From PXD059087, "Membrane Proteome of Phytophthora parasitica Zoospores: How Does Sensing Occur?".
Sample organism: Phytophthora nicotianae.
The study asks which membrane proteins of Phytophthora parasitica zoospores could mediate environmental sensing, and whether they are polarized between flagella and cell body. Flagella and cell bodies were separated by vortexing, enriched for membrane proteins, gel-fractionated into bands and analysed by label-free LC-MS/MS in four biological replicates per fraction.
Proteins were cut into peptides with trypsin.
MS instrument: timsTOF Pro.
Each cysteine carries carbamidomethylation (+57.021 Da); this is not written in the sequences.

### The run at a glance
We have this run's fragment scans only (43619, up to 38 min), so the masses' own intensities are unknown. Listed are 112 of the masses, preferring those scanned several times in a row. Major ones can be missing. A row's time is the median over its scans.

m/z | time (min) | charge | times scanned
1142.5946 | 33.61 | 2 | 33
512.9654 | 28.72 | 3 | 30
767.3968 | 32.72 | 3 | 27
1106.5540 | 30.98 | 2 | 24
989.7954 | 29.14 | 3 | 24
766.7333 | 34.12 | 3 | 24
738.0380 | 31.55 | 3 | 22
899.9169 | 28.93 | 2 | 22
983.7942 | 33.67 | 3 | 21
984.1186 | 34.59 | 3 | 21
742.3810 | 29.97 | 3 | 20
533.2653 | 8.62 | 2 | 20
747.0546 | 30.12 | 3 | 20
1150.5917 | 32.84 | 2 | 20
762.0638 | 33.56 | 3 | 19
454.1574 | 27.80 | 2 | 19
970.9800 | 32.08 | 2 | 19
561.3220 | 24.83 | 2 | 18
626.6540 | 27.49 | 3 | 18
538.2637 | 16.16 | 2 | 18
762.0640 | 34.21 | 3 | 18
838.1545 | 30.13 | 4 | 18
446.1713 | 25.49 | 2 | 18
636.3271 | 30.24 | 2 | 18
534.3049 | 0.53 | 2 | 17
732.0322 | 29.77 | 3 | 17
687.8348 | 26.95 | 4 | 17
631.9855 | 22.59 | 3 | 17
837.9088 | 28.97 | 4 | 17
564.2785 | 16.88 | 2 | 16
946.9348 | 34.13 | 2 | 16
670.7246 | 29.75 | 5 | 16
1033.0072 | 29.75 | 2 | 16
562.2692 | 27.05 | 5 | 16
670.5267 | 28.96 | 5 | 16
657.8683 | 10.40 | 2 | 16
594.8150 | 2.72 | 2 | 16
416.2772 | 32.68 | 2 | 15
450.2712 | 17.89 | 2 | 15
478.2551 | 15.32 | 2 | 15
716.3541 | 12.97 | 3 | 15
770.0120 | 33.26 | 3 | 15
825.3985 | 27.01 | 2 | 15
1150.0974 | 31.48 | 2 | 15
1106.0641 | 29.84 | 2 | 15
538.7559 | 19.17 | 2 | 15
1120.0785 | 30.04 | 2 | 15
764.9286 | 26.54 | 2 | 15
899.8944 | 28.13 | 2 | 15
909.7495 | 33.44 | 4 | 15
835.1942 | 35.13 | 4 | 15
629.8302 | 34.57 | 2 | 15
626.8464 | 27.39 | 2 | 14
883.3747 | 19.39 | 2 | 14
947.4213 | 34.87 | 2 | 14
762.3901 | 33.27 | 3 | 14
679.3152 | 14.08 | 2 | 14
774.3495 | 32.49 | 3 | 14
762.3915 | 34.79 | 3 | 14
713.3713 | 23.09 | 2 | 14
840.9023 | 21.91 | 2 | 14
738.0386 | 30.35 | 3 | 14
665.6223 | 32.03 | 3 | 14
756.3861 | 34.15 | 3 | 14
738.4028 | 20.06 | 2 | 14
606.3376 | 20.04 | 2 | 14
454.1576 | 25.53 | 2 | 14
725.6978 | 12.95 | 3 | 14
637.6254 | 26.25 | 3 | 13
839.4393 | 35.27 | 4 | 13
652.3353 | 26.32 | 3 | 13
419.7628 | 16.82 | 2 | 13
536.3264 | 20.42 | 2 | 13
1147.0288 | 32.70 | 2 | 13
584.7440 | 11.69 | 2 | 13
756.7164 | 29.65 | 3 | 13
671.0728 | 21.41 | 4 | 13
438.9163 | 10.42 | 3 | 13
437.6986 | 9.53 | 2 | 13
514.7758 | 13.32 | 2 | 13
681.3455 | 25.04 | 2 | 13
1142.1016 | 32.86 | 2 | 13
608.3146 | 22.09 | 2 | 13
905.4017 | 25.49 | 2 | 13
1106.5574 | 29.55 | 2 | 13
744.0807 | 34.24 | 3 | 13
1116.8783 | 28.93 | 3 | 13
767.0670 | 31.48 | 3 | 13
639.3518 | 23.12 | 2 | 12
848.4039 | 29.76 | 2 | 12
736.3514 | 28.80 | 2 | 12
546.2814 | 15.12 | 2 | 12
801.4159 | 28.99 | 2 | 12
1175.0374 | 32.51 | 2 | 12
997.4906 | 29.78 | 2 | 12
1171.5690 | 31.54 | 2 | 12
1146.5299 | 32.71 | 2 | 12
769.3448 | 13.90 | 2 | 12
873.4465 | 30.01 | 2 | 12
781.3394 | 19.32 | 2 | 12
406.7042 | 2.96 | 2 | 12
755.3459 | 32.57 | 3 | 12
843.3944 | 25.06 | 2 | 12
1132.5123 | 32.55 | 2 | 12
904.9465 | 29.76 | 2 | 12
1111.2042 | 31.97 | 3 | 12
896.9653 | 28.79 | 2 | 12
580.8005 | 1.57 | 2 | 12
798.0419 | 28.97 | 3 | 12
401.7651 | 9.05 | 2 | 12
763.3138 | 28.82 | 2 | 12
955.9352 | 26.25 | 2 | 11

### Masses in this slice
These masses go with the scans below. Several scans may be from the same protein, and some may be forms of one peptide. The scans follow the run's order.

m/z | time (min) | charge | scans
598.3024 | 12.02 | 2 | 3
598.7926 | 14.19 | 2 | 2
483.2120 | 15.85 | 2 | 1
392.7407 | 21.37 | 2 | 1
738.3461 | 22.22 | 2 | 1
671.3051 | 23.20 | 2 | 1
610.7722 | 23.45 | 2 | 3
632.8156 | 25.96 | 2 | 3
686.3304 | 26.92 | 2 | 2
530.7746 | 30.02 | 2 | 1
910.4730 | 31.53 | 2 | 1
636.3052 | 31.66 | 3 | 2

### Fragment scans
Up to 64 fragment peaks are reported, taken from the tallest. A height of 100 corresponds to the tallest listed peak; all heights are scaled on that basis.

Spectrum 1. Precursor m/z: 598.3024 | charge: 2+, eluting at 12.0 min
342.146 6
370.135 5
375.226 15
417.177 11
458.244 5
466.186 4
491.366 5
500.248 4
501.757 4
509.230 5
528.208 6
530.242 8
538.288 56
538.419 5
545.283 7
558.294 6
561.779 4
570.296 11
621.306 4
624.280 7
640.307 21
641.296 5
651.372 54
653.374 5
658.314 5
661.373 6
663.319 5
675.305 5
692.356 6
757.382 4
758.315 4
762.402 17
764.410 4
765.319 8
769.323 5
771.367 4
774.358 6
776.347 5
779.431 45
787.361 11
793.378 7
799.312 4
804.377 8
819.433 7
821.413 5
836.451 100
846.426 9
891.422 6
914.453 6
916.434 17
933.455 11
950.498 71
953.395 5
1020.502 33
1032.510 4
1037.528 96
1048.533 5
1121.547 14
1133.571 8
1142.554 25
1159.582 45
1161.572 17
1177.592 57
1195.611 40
Candidates, best first:
  GTSNGQLYEVK	99%
Assigned peaks:
342.146 6 b4-H2O
370.135 5 ?
375.226 15 y3
417.177 11 b5
458.244 5 ?
466.186 4 ?
491.366 5 ?
500.248 4 ?
501.757 4 ?
509.230 5 ?
528.208 6 b6-NH3
530.242 8 ?
538.288 56 y4
538.419 5 ?
545.283 7 ?
558.294 6 ?
561.779 4 ?
570.296 11 ?
621.306 4 ?
624.280 7 ?
640.307 21 b7-H2O
641.296 5 b7-NH3
651.372 54 y5
653.374 5 ?
658.314 5 b7
661.373 6 ?
663.319 5 ?
675.305 5 ?
692.356 6 ?
757.382 4 ?
758.315 4 ?
762.402 17 y6-NH3
764.410 4 ?
765.319 8 ?
769.323 5 ?
771.367 4 ?
774.358 6 ?
776.347 5 ?
779.431 45 y6
787.361 11 ?
793.378 7 ?
799.312 4 ?
804.377 8 ?
819.433 7 y7-NH3
821.413 5 ?
836.451 100 y7
846.426 9 ?
891.422 6 ?
914.453 6 ?
916.434 17 ?
933.455 11 ?
950.498 71 y8
953.395 5 ?
1020.502 33 y9-NH3
1032.510 4 ?
1037.528 96 y9
1048.533 5 ?
1121.547 14 y10-NH3
1133.571 8 ?
1142.554 25 ?
1159.582 45 ?
1161.572 17 ?
1177.592 57 ?
1195.611 40 ?

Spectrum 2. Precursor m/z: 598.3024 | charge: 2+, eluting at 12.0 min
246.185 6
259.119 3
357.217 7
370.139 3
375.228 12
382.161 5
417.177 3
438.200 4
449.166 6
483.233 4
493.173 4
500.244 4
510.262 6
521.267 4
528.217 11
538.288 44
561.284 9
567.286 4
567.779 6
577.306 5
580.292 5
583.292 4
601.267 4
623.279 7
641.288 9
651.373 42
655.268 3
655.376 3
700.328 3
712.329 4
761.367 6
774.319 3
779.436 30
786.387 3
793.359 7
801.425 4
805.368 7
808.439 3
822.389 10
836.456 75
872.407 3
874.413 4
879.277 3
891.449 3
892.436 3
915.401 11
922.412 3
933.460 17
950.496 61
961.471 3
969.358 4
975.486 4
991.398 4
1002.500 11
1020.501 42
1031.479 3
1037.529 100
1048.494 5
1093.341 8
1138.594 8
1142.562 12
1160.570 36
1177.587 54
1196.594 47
The same precursor as scan 1 and at about the same time. The peaks in common include that scan's b5, y3, y4, y5, y6, y7, y8 and y9.
Candidates, best first:
  GTSNGQLYEVK	99%
Assigned peaks:
246.185 6 y2
259.119 3 ?
357.217 7 y3-H2O
370.139 3 ?
375.228 12 y3
382.161 5 ?
417.177 3 b5
438.200 4 ?
449.166 6 ?
483.233 4 ?
493.173 4 ?
500.244 4 ?
510.262 6 y9-H2O++
521.267 4 y4-NH3
528.217 11 b6-NH3
538.288 44 y4
561.284 9 y10-NH3++
567.286 4 ?
567.779 6 ?
577.306 5 ?
580.292 5 ?
583.292 4 ?
601.267 4 ?
623.279 7 ?
641.288 9 b7-NH3
651.373 42 y5
655.268 3 ?
655.376 3 ?
700.328 3 ?
712.329 4 ?
761.367 6 ?
774.319 3 ?
779.436 30 y6
786.387 3 ?
793.359 7 ?
801.425 4 ?
805.368 7 ?
808.439 3 ?
822.389 10 ?
836.456 75 y7
872.407 3 ?
874.413 4 ?
879.277 3 ?
891.449 3 ?
892.436 3 ?
915.401 11 ?
922.412 3 ?
933.460 17 y8-NH3
950.496 61 y8
961.471 3 ?
969.358 4 ?
975.486 4 ?
991.398 4 ?
1002.500 11 ?
1020.501 42 y9-NH3
1031.479 3 b10-H2O
1037.529 100 y9
1048.494 5 ?
1093.341 8 ?
1138.594 8 y10
1142.562 12 ?
1160.570 36 ?
1177.587 54 ?
1196.594 47 ?

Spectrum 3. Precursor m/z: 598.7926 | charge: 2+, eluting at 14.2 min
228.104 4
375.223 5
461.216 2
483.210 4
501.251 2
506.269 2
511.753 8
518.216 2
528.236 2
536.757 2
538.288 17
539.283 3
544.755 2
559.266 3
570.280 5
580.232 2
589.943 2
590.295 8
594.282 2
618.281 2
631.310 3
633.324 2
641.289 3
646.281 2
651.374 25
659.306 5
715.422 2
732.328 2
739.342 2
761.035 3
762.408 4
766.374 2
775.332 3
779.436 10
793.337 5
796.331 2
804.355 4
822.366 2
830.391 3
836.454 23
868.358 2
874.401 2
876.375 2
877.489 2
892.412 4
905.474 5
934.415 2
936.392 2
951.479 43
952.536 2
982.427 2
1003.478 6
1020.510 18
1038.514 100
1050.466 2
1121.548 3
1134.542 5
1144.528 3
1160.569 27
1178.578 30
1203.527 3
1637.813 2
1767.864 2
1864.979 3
Compared with scan 1, the neutral mass is about 0.98 Da heavier. The peaks in common include scan 1's y3, y4, y5, y6 and y7. Shifted by that mass: scan 1's b7 to 659.31, y8 to 951.48, y9 to 1038.51.
Candidates, best first:
  GTSN(deam)GQLYEVK	99%
Assigned peaks:
228.104 4 ?
375.223 5 y3
461.216 2 ?
483.210 4 ?
501.251 2 ?
506.269 2 ?
511.753 8 ?
518.216 2 ?
528.236 2 ?
536.757 2 ?
538.288 17 y4
539.283 3 ?
544.755 2 ?
559.266 3 ?
570.280 5 y10++
580.232 2 ?
589.943 2 ?
590.295 8 ?
594.282 2 ?
618.281 2 ?
631.310 3 a7
633.324 2 ?
641.289 3 b7-H2O
646.281 2 ?
651.374 25 y5
659.306 5 b7
715.422 2 ?
732.328 2 ?
739.342 2 ?
761.035 3 ?
762.408 4 y6-NH3
766.374 2 ?
775.332 3 ?
779.436 10 y6
793.337 5 ?
796.331 2 ?
804.355 4 b8-H2O
822.366 2 b8
830.391 3 ?
836.454 23 y7
868.358 2 ?
874.401 2 ?
876.375 2 ?
877.489 2 ?
892.412 4 ?
905.474 5 ?
934.415 2 ?
936.392 2 ?
951.479 43 y8
952.536 2 ?
982.427 2 ?
1003.478 6 ?
1020.510 18 y9-H2O
1038.514 100 y9
1050.466 2 b10
1121.548 3 y10-H2O
1134.542 5 ?
1144.528 3 ?
1160.569 27 ?
1178.578 30 ?
1203.527 3 ?
1637.813 2 ?
1767.864 2 ?
1864.979 3 ?

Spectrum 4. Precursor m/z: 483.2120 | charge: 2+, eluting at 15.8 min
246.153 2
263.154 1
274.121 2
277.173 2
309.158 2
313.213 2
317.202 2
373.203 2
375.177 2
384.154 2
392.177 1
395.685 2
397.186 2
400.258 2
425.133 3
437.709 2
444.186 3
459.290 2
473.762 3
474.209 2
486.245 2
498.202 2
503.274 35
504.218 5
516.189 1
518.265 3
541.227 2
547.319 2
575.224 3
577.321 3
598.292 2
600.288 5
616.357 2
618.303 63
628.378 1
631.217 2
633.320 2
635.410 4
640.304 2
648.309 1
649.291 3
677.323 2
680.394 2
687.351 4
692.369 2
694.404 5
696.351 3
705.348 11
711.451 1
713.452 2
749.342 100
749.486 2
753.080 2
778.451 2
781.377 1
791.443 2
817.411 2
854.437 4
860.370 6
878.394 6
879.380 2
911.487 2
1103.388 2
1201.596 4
Candidates, best first:
  SEMDWAAR	99%
Assigned peaks:
246.153 2 y2
263.154 1 ?
274.121 2 ?
277.173 2 ?
309.158 2 ?
313.213 2 ?
317.202 2 ?
373.203 2 ?
375.177 2 y6++
384.154 2 ?
392.177 1 ?
395.685 2 ?
397.186 2 ?
400.258 2 ?
425.133 3 ?
437.709 2 ?
444.186 3 ?
459.290 2 ?
473.762 3 ?
474.209 2 prec-H2O++
486.245 2 y4-NH3
498.202 2 ?
503.274 35 y4
504.218 5 ?
516.189 1 ?
518.265 3 ?
541.227 2 ?
547.319 2 ?
575.224 3 ?
577.321 3 ?
598.292 2 ?
600.288 5 y5-H2O
616.357 2 ?
618.303 63 y5
628.378 1 ?
631.217 2 b5-H2O
633.320 2 ?
635.410 4 ?
640.304 2 ?
648.309 1 ?
649.291 3 ?
677.323 2 ?
680.394 2 ?
687.351 4 ?
692.369 2 ?
694.404 5 ?
696.351 3 ?
705.348 11 ?
711.451 1 ?
713.452 2 ?
749.342 100 y6
749.486 2 ?
753.080 2 ?
778.451 2 ?
781.377 1 ?
791.443 2 ?
817.411 2 ?
854.437 4 ?
860.370 6 y7-H2O
878.394 6 y7
879.380 2 ?
911.487 2 ?
1103.388 2 ?
1201.596 4 ?

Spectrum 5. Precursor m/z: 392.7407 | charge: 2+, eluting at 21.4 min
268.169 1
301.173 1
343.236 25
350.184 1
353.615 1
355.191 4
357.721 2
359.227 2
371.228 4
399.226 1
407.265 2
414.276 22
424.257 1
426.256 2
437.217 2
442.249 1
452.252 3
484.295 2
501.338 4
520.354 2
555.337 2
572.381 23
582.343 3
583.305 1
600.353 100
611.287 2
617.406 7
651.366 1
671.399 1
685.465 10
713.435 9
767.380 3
Candidates, best first:
  ALWAPVK	98%
Assigned peaks:
268.169 1 int. APV
301.173 1 ?
343.236 25 y3
350.184 1 ?
353.615 1 ?
355.191 4 ?
357.721 2 ?
359.227 2 ?
371.228 4 ?
399.226 1 ?
407.265 2 ?
414.276 22 y4
424.257 1 ?
426.256 2 ?
437.217 2 ?
442.249 1 b4
452.252 3 ?
484.295 2 ?
501.338 4 ?
520.354 2 ?
555.337 2 ?
572.381 23 ?
582.343 3 ?
583.305 1 ?
600.353 100 y5
611.287 2 ?
617.406 7 ?
651.366 1 ?
671.399 1 ?
685.465 10 ?
713.435 9 y6
767.380 3 ?

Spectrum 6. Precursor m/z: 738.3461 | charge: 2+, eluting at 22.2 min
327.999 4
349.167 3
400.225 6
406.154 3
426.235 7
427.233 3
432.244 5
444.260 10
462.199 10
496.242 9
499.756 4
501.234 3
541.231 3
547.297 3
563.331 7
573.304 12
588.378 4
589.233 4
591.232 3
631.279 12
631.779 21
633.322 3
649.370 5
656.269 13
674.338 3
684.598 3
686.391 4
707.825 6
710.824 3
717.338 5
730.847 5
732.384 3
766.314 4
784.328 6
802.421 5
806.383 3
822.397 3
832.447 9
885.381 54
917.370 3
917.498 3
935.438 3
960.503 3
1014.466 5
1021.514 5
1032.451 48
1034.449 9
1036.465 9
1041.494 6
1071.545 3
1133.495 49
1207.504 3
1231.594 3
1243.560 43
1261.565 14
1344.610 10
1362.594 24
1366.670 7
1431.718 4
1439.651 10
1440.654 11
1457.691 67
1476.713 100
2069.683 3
Candidates, best first:
  LTQTFTQCFSDK	99%
Assigned peaks:
327.999 4 ?
349.167 3 y3
400.225 6 ?
406.154 3 ?
426.235 7 b4-H2O
427.233 3 ?
432.244 5 ?
444.260 10 ?
462.199 10 ?
496.242 9 y4
499.756 4 ?
501.234 3 ?
541.231 3 ?
547.297 3 ?
563.331 7 ?
573.304 12 b5-H2O
588.378 4 ?
589.233 4 ?
591.232 3 ?
631.279 12 y10++
631.779 21 ?
633.322 3 ?
649.370 5 ?
656.269 13 y5
674.338 3 b6-H2O
684.598 3 ?
686.391 4 ?
707.825 6 ?
710.824 3 ?
717.338 5 ?
730.847 5 ?
732.384 3 ?
766.314 4 y6-H2O
784.328 6 y6
802.421 5 b7-H2O
806.383 3 ?
822.397 3 ?
832.447 9 ?
885.381 54 y7
917.370 3 ?
917.498 3 ?
935.438 3 ?
960.503 3 ?
1014.466 5 ?
1021.514 5 ?
1032.451 48 y8
1034.449 9 ?
1036.465 9 ?
1041.494 6 ?
1071.545 3 ?
1133.495 49 y9
1207.504 3 ?
1231.594 3 ?
1243.560 43 y10-H2O
1261.565 14 y10
1344.610 10 y11-H2O
1362.594 24 y11
1366.670 7 ?
1431.718 4 ?
1439.651 10 ?
1440.654 11 ?
1457.691 67 ?
1476.713 100 ?
2069.683 3 ?

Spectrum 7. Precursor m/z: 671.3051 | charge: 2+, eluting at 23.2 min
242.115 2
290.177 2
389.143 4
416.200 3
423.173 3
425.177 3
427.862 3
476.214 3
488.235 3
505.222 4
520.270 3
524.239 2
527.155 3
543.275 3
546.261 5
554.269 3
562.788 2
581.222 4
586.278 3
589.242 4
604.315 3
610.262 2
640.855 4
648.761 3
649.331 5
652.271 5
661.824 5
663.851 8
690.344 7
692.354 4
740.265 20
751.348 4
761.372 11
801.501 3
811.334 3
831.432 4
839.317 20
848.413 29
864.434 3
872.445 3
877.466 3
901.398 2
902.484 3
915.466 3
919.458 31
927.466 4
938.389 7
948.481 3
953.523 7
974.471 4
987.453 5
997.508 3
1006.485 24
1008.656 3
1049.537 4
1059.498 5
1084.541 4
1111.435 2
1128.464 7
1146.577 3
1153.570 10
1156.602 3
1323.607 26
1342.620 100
Candidates, best first:
  MGFSASATDAIDR	90%
Assigned peaks:
242.115 2 ?
290.177 2 ?
389.143 4 ?
416.200 3 y8-NH3++
423.173 3 b4
425.177 3 ?
427.862 3 ?
476.214 3 ?
488.235 3 ?
505.222 4 ?
520.270 3 ?
524.239 2 ?
527.155 3 ?
543.275 3 ?
546.261 5 ?
554.269 3 ?
562.788 2 ?
581.222 4 ?
586.278 3 ?
589.242 4 ?
604.315 3 ?
610.262 2 ?
640.855 4 ?
648.761 3 ?
649.331 5 ?
652.271 5 b7
661.824 5 ?
663.851 8 ?
690.344 7 y6
692.354 4 ?
740.265 20 ?
751.348 4 ?
761.372 11 y7
801.501 3 ?
811.334 3 ?
831.432 4 ?
839.317 20 ?
848.413 29 y8
864.434 3 ?
872.445 3 ?
877.466 3 ?
901.398 2 ?
902.484 3 ?
915.466 3 ?
919.458 31 y9
927.466 4 ?
938.389 7 ?
948.481 3 ?
953.523 7 ?
974.471 4 ?
987.453 5 ?
997.508 3 ?
1006.485 24 y10
1008.656 3 ?
1049.537 4 ?
1059.498 5 ?
1084.541 4 ?
1111.435 2 ?
1128.464 7 ?
1146.577 3 ?
1153.570 10 y11
1156.602 3 ?
1323.607 26 ?
1342.620 100 ?

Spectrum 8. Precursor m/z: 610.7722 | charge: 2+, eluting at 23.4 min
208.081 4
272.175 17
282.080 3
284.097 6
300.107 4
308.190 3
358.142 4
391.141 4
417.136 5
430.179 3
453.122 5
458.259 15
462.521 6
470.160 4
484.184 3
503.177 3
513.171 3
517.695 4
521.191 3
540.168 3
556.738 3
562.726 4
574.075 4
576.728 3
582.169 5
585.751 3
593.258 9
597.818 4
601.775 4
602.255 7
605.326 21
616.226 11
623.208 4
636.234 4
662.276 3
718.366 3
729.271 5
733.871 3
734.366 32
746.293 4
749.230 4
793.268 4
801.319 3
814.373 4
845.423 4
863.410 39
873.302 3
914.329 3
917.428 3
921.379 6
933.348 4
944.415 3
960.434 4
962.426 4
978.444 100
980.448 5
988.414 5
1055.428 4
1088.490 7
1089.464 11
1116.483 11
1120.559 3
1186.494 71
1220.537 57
Candidates, best first:
  NQDEEFWPR	99%
Assigned peaks:
208.081 4 ?
272.175 17 y2
282.080 3 ?
284.097 6 ?
300.107 4 ?
308.190 3 ?
358.142 4 b3
391.141 4 ?
417.136 5 ?
430.179 3 ?
453.122 5 ?
458.259 15 y3
462.521 6 ?
470.160 4 b4-NH3
484.184 3 ?
503.177 3 ?
513.171 3 ?
517.695 4 ?
521.191 3 int. DEEF
540.168 3 ?
556.738 3 ?
562.726 4 ?
574.075 4 ?
576.728 3 ?
582.169 5 ?
585.751 3 ?
593.258 9 ?
597.818 4 ?
601.775 4 prec-H2O++
602.255 7 prec-NH3++
605.326 21 y4
616.226 11 b5
623.208 4 ?
636.234 4 ?
662.276 3 ?
718.366 3 ?
729.271 5 ?
733.871 3 ?
734.366 32 y5
746.293 4 ?
749.230 4 ?
793.268 4 ?
801.319 3 ?
814.373 4 ?
845.423 4 ?
863.410 39 y6
873.302 3 ?
914.329 3 ?
917.428 3 ?
921.379 6 ?
933.348 4 ?
944.415 3 ?
960.434 4 y7-H2O
962.426 4 ?
978.444 100 y7
980.448 5 ?
988.414 5 ?
1055.428 4 ?
1088.490 7 y8-H2O
1089.464 11 y8-NH3
1116.483 11 ?
1120.559 3 ?
1186.494 71 ?
1220.537 57 ?

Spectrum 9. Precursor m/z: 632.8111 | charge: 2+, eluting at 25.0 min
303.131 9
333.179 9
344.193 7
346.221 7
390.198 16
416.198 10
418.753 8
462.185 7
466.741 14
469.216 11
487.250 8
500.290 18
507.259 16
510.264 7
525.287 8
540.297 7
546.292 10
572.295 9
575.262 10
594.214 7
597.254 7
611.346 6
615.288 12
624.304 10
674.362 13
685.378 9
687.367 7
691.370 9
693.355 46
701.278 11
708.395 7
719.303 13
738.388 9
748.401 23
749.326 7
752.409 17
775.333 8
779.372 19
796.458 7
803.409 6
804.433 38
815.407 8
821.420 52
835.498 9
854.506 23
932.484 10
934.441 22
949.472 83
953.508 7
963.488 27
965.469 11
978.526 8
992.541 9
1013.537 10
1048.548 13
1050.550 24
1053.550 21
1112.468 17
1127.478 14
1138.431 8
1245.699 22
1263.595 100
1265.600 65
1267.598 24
Candidates, best first:
  SEVQQFLEER	99%
Assigned peaks:
303.131 9 ?
333.179 9 ?
344.193 7 ?
346.221 7 ?
390.198 16 ?
416.198 10 ?
418.753 8 ?
462.185 7 ?
466.741 14 ?
469.216 11 ?
487.250 8 ?
500.290 18 ?
507.259 16 ?
510.264 7 ?
525.287 8 ?
540.297 7 ?
546.292 10 y4
572.295 9 ?
575.262 10 ?
594.214 7 ?
597.254 7 ?
611.346 6 ?
615.288 12 ?
624.304 10 prec-NH3++
674.362 13 ?
685.378 9 ?
687.367 7 ?
691.370 9 ?
693.355 46 y5
701.278 11 ?
708.395 7 ?
719.303 13 ?
738.388 9 ?
748.401 23 ?
749.326 7 ?
752.409 17 ?
775.333 8 ?
779.372 19 ?
796.458 7 ?
803.409 6 y6-H2O
804.433 38 ?
815.407 8 ?
821.420 52 y6
835.498 9 ?
854.506 23 ?
932.484 10 ?
934.441 22 ?
949.472 83 y7
953.508 7 ?
963.488 27 ?
965.469 11 ?
978.526 8 ?
992.541 9 ?
1013.537 10 ?
1048.548 13 y8
1050.550 24 ?
1053.550 21 ?
1112.468 17 ?
1127.478 14 ?
1138.431 8 ?
1245.699 22 ?
1263.595 100 ?
1265.600 65 ?
1267.598 24 ?

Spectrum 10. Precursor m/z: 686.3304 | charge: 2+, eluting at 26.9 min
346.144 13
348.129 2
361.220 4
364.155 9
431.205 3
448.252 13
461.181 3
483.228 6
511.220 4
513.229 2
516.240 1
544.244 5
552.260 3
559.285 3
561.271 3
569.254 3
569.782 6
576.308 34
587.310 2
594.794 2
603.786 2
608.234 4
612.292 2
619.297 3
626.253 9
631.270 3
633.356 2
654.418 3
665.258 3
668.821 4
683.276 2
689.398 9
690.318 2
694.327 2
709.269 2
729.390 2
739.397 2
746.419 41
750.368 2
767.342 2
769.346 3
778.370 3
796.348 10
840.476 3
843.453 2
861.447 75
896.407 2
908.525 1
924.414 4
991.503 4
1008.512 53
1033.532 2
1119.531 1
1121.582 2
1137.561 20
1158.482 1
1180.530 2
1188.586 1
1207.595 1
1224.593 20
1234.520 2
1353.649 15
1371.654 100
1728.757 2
Candidates, best first:
  FSEFDGLQSSVR	99%
Assigned peaks:
346.144 13 b3-H2O
348.129 2 ?
361.220 4 y3
364.155 9 b3
431.205 3 ?
448.252 13 y4
461.181 3 ?
483.228 6 a4
511.220 4 b4
513.229 2 ?
516.240 1 ?
544.244 5 ?
552.260 3 ?
559.285 3 y5-NH3
561.271 3 ?
569.254 3 ?
569.782 6 ?
576.308 34 y5
587.310 2 ?
594.794 2 ?
603.786 2 y11-H2O++
608.234 4 b5-H2O
612.292 2 ?
619.297 3 ?
626.253 9 b5
631.270 3 ?
633.356 2 ?
654.418 3 ?
665.258 3 b6-H2O
668.821 4 ?
683.276 2 b6
689.398 9 y6
690.318 2 ?
694.327 2 ?
709.269 2 ?
729.390 2 y7-NH3
739.397 2 ?
746.419 41 y7
750.368 2 ?
767.342 2 ?
769.346 3 ?
778.370 3 ?
796.348 10 b7
840.476 3 ?
843.453 2 ?
861.447 75 y8
896.407 2 ?
908.525 1 ?
924.414 4 b8
991.503 4 y9-NH3
1008.512 53 y9
1033.532 2 ?
1119.531 1 y10-H2O
1121.582 2 ?
1137.561 20 y10
1158.482 1 ?
1180.530 2 b11-NH3
1188.586 1 ?
1207.595 1 ?
1224.593 20 y11
1234.520 2 ?
1353.649 15 ?
1371.654 100 prec
1728.757 2 ?

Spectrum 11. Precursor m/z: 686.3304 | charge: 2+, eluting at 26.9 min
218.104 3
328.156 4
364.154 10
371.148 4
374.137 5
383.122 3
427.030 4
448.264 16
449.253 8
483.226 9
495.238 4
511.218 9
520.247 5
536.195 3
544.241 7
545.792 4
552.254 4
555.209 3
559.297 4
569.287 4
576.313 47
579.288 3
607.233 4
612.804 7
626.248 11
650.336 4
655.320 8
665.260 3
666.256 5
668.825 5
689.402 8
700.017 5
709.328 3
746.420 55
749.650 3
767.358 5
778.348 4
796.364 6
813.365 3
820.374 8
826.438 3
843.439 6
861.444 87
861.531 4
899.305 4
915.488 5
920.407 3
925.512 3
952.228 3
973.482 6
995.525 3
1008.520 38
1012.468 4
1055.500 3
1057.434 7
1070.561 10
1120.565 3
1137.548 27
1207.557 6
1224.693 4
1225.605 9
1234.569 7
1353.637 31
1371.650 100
The same precursor as scan 10 and at about the same time. Recurring here: scan 10's b5, b7, y5, y6, y7, y8, y9 and y10.
Candidates, best first:
  FSEFDGLQSSVR	99%
Assigned peaks:
218.104 3 ?
328.156 4 ?
364.154 10 b3
371.148 4 ?
374.137 5 ?
383.122 3 ?
427.030 4 ?
448.264 16 ?
449.253 8 ?
483.226 9 a4
495.238 4 ?
511.218 9 b4
520.247 5 ?
536.195 3 ?
544.241 7 ?
545.792 4 ?
552.254 4 ?
555.209 3 ?
559.297 4 y5-NH3
569.287 4 y10++
576.313 47 y5
579.288 3 ?
607.233 4 ?
612.804 7 y11++
626.248 11 b5
650.336 4 ?
655.320 8 ?
665.260 3 b6-H2O
666.256 5 ?
668.825 5 ?
689.402 8 y6
700.017 5 ?
709.328 3 ?
746.420 55 y7
749.650 3 ?
767.358 5 ?
778.348 4 b7-H2O
796.364 6 b7
813.365 3 ?
820.374 8 ?
826.438 3 ?
843.439 6 y8-H2O
861.444 87 y8
861.531 4 ?
899.305 4 ?
915.488 5 ?
920.407 3 ?
925.512 3 ?
952.228 3 ?
973.482 6 ?
995.525 3 ?
1008.520 38 y9
1012.468 4 ?
1055.500 3 ?
1057.434 7 ?
1070.561 10 ?
1120.565 3 ?
1137.548 27 y10
1207.557 6 y11-NH3
1224.693 4 ?
1225.605 9 ?
1234.569 7 ?
1353.637 31 ?
1371.650 100 ?

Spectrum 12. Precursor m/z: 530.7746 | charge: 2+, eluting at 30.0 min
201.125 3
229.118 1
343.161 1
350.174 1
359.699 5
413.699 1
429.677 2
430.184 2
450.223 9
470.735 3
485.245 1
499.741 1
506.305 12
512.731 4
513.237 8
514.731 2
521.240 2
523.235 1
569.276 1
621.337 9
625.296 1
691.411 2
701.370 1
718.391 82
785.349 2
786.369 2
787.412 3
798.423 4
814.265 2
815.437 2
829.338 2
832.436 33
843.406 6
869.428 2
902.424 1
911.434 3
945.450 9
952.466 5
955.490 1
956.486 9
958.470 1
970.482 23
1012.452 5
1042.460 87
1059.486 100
Candidates, best first:
  DLNPDFLAR	98%
Assigned peaks:
201.125 3 a2
229.118 1 b2
343.161 1 b3
350.174 1 ?
359.699 5 y6++
413.699 1 ?
429.677 2 ?
430.184 2 ?
450.223 9 ?
470.735 3 ?
485.245 1 ?
499.741 1 ?
506.305 12 y4
512.731 4 ?
513.237 8 ?
514.731 2 ?
521.240 2 ?
523.235 1 ?
569.276 1 ?
621.337 9 y5
625.296 1 ?
691.411 2 ?
701.370 1 y6-NH3
718.391 82 y6
785.349 2 ?
786.369 2 ?
787.412 3 ?
798.423 4 ?
814.265 2 ?
815.437 2 ?
829.338 2 ?
832.436 33 y7
843.406 6 ?
869.428 2 ?
902.424 1 ?
911.434 3 ?
945.450 9 ?
952.466 5 ?
955.490 1 ?
956.486 9 ?
958.470 1 ?
970.482 23 ?
1012.452 5 ?
1042.460 87 ?
1059.486 100 ?

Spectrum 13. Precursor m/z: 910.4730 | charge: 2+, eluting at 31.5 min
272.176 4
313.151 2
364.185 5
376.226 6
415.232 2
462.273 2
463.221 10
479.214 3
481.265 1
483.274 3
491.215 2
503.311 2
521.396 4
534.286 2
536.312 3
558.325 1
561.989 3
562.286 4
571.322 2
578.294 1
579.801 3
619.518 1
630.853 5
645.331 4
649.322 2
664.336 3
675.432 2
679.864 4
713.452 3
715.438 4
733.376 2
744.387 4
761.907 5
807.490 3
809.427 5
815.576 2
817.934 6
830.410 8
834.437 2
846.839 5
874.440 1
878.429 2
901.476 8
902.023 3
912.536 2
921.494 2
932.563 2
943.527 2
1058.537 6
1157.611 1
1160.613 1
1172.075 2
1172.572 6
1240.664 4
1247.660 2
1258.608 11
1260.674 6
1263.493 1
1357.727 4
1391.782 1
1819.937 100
Candidates, best first:
  DALYVTVDLPDVKDEK	90%
Assigned peaks:
272.176 4 ?
313.151 2 ?
364.185 5 ?
376.226 6 ?
415.232 2 ?
462.273 2 ?
463.221 10 b4
479.214 3 ?
481.265 1 ?
483.274 3 ?
491.215 2 ?
503.311 2 ?
521.396 4 ?
534.286 2 ?
536.312 3 ?
558.325 1 ?
561.989 3 ?
562.286 4 b5
571.322 2 ?
578.294 1 ?
579.801 3 ?
619.518 1 ?
630.853 5 ?
645.331 4 b6-H2O
649.322 2 ?
664.336 3 ?
675.432 2 ?
679.864 4 ?
713.452 3 ?
715.438 4 ?
733.376 2 y6
744.387 4 b7-H2O
761.907 5 ?
807.490 3 ?
809.427 5 ?
815.576 2 ?
817.934 6 ?
830.410 8 ?
834.437 2 ?
846.839 5 ?
874.440 1 ?
878.429 2 ?
901.476 8 prec-H2O++
902.023 3 ?
912.536 2 ?
921.494 2 ?
932.563 2 ?
943.527 2 y8
1058.537 6 y9
1157.611 1 y10
1160.613 1 ?
1172.075 2 ?
1172.572 6 ?
1240.664 4 y11-H2O
1247.660 2 ?
1258.608 11 ?
1260.674 6 ?
1263.493 1 ?
1357.727 4 y12
1391.782 1 ?
1819.937 100 prec

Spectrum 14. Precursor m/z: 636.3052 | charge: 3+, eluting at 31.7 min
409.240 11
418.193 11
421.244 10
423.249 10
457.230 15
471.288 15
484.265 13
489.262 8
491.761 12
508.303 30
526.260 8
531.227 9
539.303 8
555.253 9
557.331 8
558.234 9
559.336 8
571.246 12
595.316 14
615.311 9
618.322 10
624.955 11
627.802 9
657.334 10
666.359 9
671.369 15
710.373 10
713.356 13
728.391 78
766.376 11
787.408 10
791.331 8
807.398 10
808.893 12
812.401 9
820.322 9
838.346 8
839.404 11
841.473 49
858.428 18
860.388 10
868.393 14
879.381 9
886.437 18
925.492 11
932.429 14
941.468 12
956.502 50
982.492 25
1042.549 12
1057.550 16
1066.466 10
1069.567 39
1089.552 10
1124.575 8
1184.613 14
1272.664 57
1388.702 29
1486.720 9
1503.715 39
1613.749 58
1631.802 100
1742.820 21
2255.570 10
Candidates, best first:
  FQQDGFDLDLGYVHPR	99%
Assigned peaks:
409.240 11 y3
418.193 11 ?
421.244 10 y7++
423.249 10 ?
457.230 15 int. DLDL
471.288 15 ?
484.265 13 ?
489.262 8 ?
491.761 12 ?
508.303 30 y4
526.260 8 ?
531.227 9 ?
539.303 8 ?
555.253 9 ?
557.331 8 ?
558.234 9 b5-H2O
559.336 8 ?
571.246 12 ?
595.316 14 ?
615.311 9 ?
618.322 10 ?
624.955 11 ?
627.802 9 ?
657.334 10 y11-H2O++
666.359 9 y11++
671.369 15 y5
710.373 10 ?
713.356 13 ?
728.391 78 y6
766.376 11 ?
787.408 10 ?
791.331 8 ?
807.398 10 y14-H2O++
808.893 12 ?
812.401 9 ?
820.322 9 b7-H2O
838.346 8 b7
839.404 11 ?
841.473 49 y7
858.428 18 ?
860.388 10 ?
868.393 14 ?
879.381 9 ?
886.437 18 ?
925.492 11 ?
932.429 14 ?
941.468 12 ?
956.502 50 y8
982.492 25 ?
1042.549 12 ?
1057.550 16 ?
1066.466 10 b9
1069.567 39 y9
1089.552 10 ?
1124.575 8 ?
1184.613 14 y10
1272.664 57 ?
1388.702 29 y12
1486.720 9 y13-NH3
1503.715 39 y13
1613.749 58 ?
1631.802 100 y14
1742.820 21 y15-NH3
2255.570 10 ?

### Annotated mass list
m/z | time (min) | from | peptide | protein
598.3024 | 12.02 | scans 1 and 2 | GTSNGQLYEVK | CS domain-containing protein (W2JFK6)
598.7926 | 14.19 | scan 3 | GTSN(deam)GQLYEVK | CS domain-containing protein (W2JFK6)
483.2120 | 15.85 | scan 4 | SEMDWAAR | Phosphatidylinositol-3,4,5-trisphosphate 3-phosphatase (W2FW85)
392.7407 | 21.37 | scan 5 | ALWAPVK | CS domain-containing protein (W2JFK6)
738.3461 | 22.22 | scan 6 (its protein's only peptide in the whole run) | LTQTFTQCFSDK | Uncharacterized protein (W2H5L1) (rests on one peptide)
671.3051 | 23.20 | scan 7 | MGFSASATDAIDR | Phosphatidylinositol-3,4,5-trisphosphate 3-phosphatase (W2FW85)
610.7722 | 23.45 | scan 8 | NQDEEFWPR | CS domain-containing protein (W2JFK6)
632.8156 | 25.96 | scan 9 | SEVQQFLEER | Phosphatidylinositol-3,4,5-trisphosphate 3-phosphatase (W2FW85)
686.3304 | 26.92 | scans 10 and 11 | FSEFDGLQSSVR | PX domain-containing protein (W2KHL9)
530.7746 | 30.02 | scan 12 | DLNPDFLAR | PX domain-containing protein (W2KHL9)
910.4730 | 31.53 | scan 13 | DALYVTVDLPDVKDEK | CS domain-containing protein (W2JFK6)
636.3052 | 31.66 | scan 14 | FQQDGFDLDLGYVHPR | Phosphatidylinositol-3,4,5-trisphosphate 3-phosphatase (W2FW85)

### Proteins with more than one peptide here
- Scans 1, 2, 3, 5, 8 and 13: 4 peptides of CS domain-containing protein (L916_04620, W2JFK6). These scans cover residues 6-12, 18-33, 45-55 and 86-94 of its 170 residues.
- Scans 4, 7, 9 and 14: 4 peptides of Phosphatidylinositol-3,4,5-trisphosphate 3-phosphatase (L914_18771, W2FW85). These scans cover residues 26-41, 61-70, 154-166 and 325-332 of its 355 residues.
- Scans 10, 11 and 12: 2 peptides of PX domain-containing protein (L914_16359, W2KHL9). These scans cover residues 76-87 and 106-114 of its 152 residues.